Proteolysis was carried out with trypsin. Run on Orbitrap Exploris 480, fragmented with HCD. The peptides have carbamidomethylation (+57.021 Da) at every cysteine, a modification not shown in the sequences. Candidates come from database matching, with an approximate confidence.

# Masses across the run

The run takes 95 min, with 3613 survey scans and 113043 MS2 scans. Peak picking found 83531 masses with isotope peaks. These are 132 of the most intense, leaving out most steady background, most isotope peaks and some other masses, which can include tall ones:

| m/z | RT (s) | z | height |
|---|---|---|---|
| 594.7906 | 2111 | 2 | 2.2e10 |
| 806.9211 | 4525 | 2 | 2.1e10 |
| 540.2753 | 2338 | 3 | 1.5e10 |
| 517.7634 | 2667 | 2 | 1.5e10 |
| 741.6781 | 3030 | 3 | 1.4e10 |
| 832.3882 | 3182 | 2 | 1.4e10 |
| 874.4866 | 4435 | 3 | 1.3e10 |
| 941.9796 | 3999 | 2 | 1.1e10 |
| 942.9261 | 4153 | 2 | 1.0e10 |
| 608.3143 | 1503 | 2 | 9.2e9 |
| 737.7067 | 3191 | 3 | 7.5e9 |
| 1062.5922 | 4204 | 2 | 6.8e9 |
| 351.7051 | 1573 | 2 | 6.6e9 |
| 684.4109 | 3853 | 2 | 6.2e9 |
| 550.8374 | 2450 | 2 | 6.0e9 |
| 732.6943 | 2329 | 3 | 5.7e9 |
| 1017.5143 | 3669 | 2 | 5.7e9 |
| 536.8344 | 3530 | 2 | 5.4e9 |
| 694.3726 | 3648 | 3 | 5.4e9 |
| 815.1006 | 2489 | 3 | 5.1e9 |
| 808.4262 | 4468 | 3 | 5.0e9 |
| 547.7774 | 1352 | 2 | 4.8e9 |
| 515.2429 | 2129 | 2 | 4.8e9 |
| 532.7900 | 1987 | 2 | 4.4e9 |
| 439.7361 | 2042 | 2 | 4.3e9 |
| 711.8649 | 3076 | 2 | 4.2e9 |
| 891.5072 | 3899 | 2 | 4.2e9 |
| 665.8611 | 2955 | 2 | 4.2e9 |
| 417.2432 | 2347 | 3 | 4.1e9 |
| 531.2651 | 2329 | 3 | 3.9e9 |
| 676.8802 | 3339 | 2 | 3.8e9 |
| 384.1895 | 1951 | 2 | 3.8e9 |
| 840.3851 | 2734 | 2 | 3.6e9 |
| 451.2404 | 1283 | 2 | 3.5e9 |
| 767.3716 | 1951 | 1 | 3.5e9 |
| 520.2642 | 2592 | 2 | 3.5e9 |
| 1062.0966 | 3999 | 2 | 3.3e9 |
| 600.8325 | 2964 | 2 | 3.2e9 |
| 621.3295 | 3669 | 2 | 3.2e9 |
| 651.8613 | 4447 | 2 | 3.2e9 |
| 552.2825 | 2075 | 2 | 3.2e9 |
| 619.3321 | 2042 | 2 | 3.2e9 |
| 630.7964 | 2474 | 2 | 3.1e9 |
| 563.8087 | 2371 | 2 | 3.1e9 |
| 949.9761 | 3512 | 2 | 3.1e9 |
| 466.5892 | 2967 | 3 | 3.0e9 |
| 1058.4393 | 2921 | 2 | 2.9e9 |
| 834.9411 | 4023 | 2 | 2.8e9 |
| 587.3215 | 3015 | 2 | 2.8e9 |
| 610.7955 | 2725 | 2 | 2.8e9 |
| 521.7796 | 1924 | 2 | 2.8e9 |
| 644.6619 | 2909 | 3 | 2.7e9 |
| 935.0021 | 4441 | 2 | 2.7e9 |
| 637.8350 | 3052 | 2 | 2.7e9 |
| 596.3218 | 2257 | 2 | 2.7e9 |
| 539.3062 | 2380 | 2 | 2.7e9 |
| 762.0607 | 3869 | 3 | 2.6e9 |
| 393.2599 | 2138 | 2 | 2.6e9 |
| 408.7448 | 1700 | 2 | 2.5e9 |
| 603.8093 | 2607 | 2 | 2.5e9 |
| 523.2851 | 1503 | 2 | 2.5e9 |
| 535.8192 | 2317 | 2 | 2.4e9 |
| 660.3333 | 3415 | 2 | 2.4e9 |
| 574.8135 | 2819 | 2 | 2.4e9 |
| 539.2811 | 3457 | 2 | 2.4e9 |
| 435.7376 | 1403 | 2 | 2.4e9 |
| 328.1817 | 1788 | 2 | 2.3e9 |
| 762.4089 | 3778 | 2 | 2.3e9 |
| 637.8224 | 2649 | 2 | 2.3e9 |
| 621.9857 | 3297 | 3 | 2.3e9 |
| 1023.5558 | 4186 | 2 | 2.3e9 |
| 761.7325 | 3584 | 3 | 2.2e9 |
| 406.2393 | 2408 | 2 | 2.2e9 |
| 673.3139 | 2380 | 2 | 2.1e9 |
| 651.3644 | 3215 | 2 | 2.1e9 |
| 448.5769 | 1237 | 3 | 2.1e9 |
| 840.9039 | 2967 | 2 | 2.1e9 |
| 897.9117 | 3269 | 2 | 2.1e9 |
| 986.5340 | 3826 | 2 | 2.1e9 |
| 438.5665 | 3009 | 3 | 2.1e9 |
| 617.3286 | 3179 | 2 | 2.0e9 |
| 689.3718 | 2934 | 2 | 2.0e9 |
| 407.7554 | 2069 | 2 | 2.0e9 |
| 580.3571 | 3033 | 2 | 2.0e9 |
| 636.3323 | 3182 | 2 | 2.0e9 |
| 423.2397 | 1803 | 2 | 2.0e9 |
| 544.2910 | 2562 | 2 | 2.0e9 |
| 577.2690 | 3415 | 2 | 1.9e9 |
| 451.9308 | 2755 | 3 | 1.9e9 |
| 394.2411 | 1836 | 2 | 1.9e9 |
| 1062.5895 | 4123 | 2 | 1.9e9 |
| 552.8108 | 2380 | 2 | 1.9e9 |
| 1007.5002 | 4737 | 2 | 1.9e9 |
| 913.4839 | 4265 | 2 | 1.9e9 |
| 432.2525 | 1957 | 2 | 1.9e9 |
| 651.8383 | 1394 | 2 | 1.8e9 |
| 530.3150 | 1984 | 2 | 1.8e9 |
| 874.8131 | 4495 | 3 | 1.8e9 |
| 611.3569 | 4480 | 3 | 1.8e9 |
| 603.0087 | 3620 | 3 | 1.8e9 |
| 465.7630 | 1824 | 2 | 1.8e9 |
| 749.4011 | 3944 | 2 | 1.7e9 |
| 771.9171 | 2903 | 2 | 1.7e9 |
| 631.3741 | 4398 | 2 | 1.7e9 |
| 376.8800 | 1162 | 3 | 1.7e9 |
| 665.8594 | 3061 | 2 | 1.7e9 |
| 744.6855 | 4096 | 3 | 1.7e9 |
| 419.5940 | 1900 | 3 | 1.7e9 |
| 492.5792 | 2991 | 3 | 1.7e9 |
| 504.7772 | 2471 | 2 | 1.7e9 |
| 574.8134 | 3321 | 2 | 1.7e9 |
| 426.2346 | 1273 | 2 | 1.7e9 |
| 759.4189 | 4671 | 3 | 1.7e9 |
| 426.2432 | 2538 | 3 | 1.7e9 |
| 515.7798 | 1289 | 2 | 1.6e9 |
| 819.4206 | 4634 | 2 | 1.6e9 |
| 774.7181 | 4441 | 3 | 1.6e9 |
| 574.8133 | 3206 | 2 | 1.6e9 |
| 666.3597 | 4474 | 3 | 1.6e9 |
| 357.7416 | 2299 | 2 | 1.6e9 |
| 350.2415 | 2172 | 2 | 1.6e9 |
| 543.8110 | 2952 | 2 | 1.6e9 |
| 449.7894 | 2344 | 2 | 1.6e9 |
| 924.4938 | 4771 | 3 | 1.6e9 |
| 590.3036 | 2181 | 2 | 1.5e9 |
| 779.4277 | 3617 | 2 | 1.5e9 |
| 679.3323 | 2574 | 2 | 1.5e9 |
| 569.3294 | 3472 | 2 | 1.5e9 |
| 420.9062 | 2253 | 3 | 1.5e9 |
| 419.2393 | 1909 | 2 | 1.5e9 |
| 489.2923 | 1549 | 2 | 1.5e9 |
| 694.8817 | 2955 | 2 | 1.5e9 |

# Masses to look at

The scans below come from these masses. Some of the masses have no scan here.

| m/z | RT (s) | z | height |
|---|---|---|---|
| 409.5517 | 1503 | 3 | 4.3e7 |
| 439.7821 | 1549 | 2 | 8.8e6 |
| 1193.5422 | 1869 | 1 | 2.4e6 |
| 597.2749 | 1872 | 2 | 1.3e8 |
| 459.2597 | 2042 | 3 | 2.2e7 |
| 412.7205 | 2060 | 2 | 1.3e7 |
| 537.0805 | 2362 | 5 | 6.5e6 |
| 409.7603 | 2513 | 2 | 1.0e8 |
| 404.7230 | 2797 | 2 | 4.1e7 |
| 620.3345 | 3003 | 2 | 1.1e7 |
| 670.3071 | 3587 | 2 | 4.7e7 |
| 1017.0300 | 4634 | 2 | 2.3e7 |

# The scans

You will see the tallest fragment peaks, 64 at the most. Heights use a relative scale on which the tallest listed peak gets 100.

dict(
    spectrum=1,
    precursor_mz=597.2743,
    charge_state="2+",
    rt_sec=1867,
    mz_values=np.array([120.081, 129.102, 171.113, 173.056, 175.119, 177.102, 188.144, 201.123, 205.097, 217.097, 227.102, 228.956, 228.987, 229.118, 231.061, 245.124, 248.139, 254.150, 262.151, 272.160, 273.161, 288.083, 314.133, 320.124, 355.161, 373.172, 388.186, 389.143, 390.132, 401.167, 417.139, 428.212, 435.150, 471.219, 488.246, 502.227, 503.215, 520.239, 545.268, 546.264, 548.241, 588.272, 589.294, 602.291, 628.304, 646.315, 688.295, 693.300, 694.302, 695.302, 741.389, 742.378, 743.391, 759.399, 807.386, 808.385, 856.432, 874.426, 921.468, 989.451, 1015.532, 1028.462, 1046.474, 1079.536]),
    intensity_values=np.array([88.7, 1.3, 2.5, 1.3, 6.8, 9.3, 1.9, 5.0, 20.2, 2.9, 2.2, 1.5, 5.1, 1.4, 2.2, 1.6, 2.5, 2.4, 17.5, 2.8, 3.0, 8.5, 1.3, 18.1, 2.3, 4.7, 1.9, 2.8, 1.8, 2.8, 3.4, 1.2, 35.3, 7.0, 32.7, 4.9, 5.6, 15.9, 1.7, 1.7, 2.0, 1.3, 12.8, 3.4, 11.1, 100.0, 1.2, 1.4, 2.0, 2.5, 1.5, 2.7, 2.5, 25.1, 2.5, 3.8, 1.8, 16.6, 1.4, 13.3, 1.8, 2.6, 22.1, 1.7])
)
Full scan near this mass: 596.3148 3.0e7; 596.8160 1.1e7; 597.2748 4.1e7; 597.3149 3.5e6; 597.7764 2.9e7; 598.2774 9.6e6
Fragment matches: y1 at 175.12, y2 at 262.15, y4 at 488.25, y5 at 589.29, y6 at 646.32, y7 at 759.40, y8 at 874.43, y9 at 989.45, y10 at 1046.47, b2 at 205.10, b3 at 320.12, b4 at 435.15, y2-NH3 at 245.12, y4-NH3 at 471.22, y6-H2O at 628.30, y7-H2O at 741.39, y7-NH3 at 742.38, y10-H2O at 1028.46, b4-H2O at 417.14, b7-H2O at 688.30, a2 at 177.10, precursor-H2O^2 at 588.27, internal IG at 171.11, internal GD at 173.06, internal DI-CO at 201.12, internal PE at 227.10, internal DI at 229.12, internal DD at 231.06, internal IGT-H2O at 254.15, internal IGT at 272.16, internal GDD at 288.08, internal PES at 314.13, internal GDDI at 401.17, immonium F at 120.08
Peptide matches:
  FGDDIGTPESR, probability 0.99

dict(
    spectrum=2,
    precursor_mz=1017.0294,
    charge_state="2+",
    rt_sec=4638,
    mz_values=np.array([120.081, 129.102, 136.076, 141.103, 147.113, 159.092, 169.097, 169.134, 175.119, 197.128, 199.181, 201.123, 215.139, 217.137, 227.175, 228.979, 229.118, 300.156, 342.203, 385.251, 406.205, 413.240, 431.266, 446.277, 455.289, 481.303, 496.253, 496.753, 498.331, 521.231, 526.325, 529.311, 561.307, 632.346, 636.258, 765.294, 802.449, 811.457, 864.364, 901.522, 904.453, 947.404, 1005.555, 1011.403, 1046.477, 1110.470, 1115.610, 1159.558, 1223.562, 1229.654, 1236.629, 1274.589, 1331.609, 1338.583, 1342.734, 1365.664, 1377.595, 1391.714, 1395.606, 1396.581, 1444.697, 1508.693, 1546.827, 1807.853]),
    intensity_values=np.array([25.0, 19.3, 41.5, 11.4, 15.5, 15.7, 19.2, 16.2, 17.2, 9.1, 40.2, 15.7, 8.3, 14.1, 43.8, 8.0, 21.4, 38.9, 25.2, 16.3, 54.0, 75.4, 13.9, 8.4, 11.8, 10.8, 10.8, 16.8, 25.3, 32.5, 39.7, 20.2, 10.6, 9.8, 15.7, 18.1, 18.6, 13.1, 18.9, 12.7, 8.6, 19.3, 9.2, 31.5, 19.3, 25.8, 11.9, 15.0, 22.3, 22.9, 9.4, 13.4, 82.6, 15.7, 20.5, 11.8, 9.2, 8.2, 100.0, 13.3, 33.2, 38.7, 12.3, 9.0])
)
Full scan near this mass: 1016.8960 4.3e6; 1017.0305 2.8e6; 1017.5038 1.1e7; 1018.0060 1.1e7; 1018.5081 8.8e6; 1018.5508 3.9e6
Fragment matches: y1 at 147.11, y3 at 446.28, y4 at 561.31, y5 at 632.35, y7 at 802.45, y8 at 901.52, y10 at 1115.61, y11 at 1229.65, y12 at 1342.73, y14 at 1546.83, y1-H2O at 129.10, a2 at 217.14, immonium F at 120.08, immonium W at 159.09
Peptide matches:
  LMGGQGFLNVDVGLADWLK, probability 0.90

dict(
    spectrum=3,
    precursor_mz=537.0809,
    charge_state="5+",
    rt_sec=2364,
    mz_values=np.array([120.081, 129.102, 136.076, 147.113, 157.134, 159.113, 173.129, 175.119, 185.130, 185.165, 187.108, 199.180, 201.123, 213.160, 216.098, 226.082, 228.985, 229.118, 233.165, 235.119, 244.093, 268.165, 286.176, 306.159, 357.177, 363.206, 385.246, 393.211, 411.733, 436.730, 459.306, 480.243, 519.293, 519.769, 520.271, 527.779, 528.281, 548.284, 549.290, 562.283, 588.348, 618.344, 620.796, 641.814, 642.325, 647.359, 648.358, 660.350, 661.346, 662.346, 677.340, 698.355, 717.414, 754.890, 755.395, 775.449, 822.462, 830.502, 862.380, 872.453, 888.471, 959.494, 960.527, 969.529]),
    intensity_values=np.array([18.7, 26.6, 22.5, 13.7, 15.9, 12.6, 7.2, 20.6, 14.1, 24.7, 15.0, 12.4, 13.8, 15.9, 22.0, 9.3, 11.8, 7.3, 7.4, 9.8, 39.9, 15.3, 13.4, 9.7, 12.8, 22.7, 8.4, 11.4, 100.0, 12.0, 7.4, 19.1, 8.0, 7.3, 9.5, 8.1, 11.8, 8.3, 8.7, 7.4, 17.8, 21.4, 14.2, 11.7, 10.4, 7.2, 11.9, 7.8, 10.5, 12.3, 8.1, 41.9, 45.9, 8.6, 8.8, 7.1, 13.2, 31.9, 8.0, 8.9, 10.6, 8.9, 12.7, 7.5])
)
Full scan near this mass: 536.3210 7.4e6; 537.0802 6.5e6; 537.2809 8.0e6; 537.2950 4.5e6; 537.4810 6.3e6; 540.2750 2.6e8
Fragment matches: none made
Peptide matches: unidentified

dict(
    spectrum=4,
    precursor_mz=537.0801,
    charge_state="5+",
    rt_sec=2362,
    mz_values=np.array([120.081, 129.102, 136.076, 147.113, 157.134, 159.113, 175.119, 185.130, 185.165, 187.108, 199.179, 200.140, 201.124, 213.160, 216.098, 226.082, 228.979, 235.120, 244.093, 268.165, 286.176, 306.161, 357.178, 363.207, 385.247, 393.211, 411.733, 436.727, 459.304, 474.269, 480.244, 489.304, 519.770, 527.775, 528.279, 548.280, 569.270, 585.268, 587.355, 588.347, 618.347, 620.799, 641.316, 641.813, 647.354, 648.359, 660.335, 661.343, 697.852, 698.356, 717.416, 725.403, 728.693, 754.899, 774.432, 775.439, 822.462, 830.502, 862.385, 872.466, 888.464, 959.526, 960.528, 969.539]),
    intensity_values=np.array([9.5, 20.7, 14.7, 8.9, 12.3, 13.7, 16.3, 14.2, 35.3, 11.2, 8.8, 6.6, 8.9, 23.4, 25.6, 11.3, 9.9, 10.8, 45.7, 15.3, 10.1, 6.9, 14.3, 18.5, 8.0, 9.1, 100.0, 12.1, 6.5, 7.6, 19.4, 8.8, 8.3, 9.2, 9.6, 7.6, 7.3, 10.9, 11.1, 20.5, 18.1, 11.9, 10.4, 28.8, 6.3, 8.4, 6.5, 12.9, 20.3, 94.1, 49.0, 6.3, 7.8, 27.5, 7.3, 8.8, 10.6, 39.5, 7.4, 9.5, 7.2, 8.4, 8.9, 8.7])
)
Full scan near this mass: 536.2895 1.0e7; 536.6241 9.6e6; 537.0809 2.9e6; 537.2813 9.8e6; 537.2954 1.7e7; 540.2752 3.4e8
Fragment matches: none made
Peptide matches: unassigned

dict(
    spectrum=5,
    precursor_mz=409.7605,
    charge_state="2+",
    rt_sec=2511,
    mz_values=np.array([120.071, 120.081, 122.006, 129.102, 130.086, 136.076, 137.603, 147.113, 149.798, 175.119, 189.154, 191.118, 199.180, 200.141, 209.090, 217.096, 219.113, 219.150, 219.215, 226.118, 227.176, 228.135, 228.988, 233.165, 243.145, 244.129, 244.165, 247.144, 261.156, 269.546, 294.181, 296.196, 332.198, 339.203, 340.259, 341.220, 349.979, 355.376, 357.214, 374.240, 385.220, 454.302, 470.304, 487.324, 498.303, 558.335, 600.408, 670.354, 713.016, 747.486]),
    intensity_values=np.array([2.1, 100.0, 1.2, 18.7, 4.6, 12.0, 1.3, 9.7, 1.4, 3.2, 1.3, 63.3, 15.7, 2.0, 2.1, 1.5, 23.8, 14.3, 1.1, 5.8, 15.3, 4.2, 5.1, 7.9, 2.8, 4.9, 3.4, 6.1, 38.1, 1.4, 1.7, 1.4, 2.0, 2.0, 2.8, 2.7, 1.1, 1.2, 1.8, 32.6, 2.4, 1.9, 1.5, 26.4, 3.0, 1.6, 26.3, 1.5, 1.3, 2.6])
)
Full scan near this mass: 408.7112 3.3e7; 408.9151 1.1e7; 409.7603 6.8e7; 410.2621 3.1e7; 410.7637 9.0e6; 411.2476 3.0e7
Fragment matches: y1 at 147.11, y4 at 374.24, y5 at 487.32, y5^2 at 244.17, y6 at 600.41, b2 at 219.11, b3 at 332.20, y1-H2O at 129.10, y1-NH3 at 130.09, y4-NH3 at 357.21, a2 at 191.12, internal IL-CO at 199.18, internal IL at 227.18, internal GAV at 228.14, internal LGAV at 341.22, immonium F at 120.08
Peptide matches:
  AFILGAVK, probability 0.95

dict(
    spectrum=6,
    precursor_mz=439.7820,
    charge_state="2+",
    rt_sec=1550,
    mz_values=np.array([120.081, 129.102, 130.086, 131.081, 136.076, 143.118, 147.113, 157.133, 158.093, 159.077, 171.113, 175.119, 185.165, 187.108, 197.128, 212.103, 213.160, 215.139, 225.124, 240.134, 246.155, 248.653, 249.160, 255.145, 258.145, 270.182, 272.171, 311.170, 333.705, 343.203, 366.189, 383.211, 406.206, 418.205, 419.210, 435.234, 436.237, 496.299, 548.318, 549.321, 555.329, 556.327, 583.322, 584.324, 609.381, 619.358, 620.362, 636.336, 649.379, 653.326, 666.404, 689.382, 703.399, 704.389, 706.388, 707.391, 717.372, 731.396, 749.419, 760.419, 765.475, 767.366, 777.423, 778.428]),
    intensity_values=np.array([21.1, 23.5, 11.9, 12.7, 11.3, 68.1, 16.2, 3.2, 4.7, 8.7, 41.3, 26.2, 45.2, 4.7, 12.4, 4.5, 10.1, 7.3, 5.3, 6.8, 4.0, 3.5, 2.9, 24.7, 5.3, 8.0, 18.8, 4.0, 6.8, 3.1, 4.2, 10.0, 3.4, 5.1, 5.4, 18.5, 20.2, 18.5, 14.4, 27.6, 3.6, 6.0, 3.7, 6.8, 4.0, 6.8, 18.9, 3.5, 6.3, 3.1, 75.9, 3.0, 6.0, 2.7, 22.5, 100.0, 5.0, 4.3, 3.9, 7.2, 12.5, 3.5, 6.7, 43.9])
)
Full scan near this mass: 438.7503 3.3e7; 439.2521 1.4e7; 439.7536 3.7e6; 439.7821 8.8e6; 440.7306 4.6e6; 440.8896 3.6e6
Fragment matches: y1 at 175.12, y2 at 246.16, y3 at 383.21, y4 at 496.30, y4^2 at 248.65, y5 at 609.38, y6 at 666.40, y6^2 at 333.71, y7 at 765.48, b2 at 213.16, b3 at 270.18, y1-NH3 at 158.09, y3-NH3 at 366.19, y6-NH3 at 649.38, a2 at 185.17
Peptide matches:
  IVGIIHAR, probability 0.99

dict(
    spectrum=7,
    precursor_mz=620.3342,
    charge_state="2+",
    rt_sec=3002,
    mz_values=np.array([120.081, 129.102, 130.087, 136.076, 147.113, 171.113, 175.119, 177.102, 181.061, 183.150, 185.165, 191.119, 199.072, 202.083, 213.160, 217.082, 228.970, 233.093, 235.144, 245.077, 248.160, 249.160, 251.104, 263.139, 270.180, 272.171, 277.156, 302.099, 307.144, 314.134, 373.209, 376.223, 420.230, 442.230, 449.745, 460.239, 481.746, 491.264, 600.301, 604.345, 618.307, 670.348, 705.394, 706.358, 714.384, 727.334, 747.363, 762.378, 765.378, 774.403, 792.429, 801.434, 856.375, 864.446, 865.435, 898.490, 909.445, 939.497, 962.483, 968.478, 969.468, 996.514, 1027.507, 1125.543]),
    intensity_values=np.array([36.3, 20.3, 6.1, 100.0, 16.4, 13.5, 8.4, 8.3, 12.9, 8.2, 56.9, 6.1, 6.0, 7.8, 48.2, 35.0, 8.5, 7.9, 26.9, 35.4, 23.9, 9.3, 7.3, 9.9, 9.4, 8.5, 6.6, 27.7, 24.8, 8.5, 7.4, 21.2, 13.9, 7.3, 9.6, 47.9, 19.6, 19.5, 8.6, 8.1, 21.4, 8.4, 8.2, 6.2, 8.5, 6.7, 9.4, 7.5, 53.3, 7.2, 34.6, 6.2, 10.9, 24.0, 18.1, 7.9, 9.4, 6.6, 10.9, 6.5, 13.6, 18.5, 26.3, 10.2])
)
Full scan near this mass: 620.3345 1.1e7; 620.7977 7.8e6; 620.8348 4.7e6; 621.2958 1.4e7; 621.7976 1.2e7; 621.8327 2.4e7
Fragment matches: y1 at 147.11, y2 at 248.16, y4 at 460.24, y6 at 618.31, y7 at 765.38, y8 at 864.45, y9 at 1027.51, b2 at 213.16, b3 at 376.22, y1-H2O at 129.10, y1-NH3 at 130.09, y4-H2O at 442.23, y6-H2O at 600.30, y7-H2O at 747.36, b5-H2O at 604.35, a2 at 185.17, internal DT-H2O at 199.07, internal DT at 217.08, internal YV-CO at 235.14, internal LY-CO at 249.16, internal YV at 263.14, internal LY at 277.16, internal TPD at 314.13, immonium F at 120.08, immonium Y at 136.08
Peptide matches:
  VLYVFGTPDTK, probability 0.99

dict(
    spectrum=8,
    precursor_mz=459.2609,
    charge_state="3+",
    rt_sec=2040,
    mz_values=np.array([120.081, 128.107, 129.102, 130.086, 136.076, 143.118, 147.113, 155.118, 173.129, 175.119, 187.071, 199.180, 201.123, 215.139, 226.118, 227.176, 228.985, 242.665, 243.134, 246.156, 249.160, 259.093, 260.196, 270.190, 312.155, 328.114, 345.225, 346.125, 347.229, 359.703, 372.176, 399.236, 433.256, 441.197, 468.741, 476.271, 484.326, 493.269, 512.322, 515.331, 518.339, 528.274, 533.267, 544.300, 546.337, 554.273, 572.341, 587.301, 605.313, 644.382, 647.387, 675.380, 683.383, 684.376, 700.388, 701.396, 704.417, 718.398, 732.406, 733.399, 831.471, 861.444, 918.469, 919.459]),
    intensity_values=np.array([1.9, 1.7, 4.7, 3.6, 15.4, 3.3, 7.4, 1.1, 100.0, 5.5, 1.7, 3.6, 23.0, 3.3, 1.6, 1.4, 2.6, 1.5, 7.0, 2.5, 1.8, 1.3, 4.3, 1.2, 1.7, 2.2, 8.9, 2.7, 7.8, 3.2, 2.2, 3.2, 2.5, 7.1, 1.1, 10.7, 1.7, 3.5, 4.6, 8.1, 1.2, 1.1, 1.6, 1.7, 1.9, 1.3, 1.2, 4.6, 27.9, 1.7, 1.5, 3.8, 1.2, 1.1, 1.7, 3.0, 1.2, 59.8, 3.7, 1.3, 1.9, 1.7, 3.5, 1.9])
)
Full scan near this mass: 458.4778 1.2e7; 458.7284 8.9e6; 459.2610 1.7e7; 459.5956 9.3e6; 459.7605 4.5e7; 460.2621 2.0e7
Fragment matches: y1 at 175.12, y2 at 246.16, y3 at 345.23, y5 at 515.33, y7 at 701.40, b2 at 270.19, b3 at 399.24, b4 at 512.32, b5 at 675.38, b6 at 732.41, b7 at 861.44, b8 at 918.47, y7-H2O at 683.38, y7-NH3 at 684.38, a4 at 484.33, a5 at 647.39, immonium Y at 136.08
Peptide matches:
  LREIYGEGIVAR, probability 0.99

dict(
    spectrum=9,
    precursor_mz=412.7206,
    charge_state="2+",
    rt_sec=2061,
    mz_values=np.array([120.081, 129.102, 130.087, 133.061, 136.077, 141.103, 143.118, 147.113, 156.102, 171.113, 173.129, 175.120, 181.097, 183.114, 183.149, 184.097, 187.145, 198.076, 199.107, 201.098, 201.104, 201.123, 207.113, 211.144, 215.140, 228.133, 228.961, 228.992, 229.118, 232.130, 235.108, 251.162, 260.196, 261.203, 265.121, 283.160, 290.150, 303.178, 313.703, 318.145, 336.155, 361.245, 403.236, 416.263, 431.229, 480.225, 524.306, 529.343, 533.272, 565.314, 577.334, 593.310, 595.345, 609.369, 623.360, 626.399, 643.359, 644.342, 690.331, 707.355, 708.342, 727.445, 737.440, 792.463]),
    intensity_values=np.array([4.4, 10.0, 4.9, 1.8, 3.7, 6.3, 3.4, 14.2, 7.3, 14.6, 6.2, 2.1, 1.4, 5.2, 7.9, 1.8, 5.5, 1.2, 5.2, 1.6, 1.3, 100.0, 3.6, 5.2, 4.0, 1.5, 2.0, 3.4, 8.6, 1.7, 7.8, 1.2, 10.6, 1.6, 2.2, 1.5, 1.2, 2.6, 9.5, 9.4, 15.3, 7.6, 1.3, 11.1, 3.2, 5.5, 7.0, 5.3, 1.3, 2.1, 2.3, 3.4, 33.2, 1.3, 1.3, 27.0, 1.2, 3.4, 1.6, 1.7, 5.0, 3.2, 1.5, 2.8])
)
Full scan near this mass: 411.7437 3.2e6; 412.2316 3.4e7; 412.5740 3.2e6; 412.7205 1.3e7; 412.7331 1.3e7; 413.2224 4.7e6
Fragment matches: y2 at 232.13, b4 at 480.23, b5 at 593.31, b6 at 707.36, b6-CH4SO at 643.36, b6-NH3 at 690.33, a5 at 565.31, immonium F at 120.08
Peptide matches:
  KFM[+15.9949]GLNV, probability 0.90

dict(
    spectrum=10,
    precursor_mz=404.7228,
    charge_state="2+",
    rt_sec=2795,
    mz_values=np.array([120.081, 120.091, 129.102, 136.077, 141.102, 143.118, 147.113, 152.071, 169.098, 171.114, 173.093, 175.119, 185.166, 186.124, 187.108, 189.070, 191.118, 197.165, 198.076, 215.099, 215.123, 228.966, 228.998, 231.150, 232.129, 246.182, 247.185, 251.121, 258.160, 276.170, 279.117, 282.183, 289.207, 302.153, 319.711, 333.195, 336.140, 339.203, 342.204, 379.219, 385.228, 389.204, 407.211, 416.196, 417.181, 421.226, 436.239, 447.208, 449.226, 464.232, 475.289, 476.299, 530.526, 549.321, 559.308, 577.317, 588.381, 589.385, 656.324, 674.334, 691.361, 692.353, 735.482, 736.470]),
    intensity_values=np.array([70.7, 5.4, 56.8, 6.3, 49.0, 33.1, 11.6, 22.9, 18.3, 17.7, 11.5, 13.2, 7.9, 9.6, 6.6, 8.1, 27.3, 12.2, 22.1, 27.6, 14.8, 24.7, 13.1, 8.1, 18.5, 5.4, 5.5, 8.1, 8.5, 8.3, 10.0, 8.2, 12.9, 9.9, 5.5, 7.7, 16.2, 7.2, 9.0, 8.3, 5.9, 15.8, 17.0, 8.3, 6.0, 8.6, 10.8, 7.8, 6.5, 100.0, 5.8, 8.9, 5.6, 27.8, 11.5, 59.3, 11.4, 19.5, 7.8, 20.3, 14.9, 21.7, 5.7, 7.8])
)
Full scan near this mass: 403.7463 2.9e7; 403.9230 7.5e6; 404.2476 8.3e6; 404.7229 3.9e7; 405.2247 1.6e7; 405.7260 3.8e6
Compared with scan 9, this peptide measures about 16.00 Da lighter. Recurring here: that scan's y2. Shifted by that mass: scan 9's b4 to 464.23, b5 to 577.32, b6 to 691.36.
Fragment matches: y2 at 232.13, b2 at 276.17, b3 at 407.21, b4 at 464.23, b5 at 577.32, b6 at 691.36, b2-H2O at 258.16, b3-H2O at 389.20, b4-NH3 at 447.21, b5-H2O at 559.31, b6-NH3 at 674.33, a3 at 379.22, a4 at 436.24, a5 at 549.32, internal MGL at 302.15, internal FMG at 336.14, internal MGLN at 416.20, immonium F at 120.08
Peptide matches:
  KFMGLNV, probability 0.90

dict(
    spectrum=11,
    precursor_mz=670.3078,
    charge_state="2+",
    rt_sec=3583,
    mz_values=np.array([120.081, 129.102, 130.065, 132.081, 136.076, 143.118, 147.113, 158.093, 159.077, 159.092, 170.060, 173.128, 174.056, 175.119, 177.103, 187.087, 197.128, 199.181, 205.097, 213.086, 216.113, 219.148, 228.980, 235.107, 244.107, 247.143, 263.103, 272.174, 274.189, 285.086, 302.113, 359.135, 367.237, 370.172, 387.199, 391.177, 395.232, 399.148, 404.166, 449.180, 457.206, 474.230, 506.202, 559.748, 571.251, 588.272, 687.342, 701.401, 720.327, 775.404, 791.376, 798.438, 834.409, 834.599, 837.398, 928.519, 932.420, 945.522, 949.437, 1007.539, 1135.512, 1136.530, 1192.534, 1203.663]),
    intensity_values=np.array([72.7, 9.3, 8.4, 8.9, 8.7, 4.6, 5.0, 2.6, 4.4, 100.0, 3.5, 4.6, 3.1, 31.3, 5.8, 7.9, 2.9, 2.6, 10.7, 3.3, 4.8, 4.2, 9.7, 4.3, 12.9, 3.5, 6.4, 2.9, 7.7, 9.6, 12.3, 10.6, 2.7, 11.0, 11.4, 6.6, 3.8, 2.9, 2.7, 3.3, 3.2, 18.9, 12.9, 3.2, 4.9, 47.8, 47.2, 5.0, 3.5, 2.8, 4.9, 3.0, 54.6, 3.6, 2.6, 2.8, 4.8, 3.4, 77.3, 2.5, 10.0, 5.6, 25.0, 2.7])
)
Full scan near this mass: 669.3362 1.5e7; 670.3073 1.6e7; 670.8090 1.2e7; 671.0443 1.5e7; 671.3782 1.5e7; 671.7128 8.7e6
Fragment matches: y1 at 175.12, y3 at 387.20, y4 at 474.23, y5 at 588.27, y6 at 687.34, y7 at 834.41, y8 at 949.44, y9 at 1135.51, y10 at 1192.53, b2 at 205.10, b3 at 391.18, b4 at 506.20, y1-NH3 at 158.09, y3-NH3 at 370.17, y4-NH3 at 457.21, y5-NH3 at 571.25, y9-NH3^2 at 559.75, b2-H2O at 187.09, a2 at 177.10, internal PD at 213.09, internal GW-CO at 216.11, internal FV-CO at 219.15, internal DF-CO at 235.11, internal GW at 244.11, internal FV at 247.14, internal DF at 263.10, internal WD at 302.11, internal GWD at 359.14, internal WDF at 449.18, immonium F at 120.08, immonium W at 159.09
Peptide matches:
  FGWDFVNSPDR, probability 0.99

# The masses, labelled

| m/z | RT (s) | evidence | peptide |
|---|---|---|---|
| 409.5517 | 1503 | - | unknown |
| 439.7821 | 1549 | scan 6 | IVGIIHAR |
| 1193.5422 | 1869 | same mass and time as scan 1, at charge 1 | FGDDIGTPESR |
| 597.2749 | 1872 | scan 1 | FGDDIGTPESR |
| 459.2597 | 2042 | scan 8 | LREIYGEGIVAR |
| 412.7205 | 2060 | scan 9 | KFM[+15.9949]GLNV |
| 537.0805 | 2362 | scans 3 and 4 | unknown |
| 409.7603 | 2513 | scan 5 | AFILGAVK |
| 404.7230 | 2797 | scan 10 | KFMGLNV |
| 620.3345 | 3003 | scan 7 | VLYVFGTPDTK |
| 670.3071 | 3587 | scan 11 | FGWDFVNSPDR |
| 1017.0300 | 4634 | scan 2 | LMGGQGFLNVDVGLADWLK |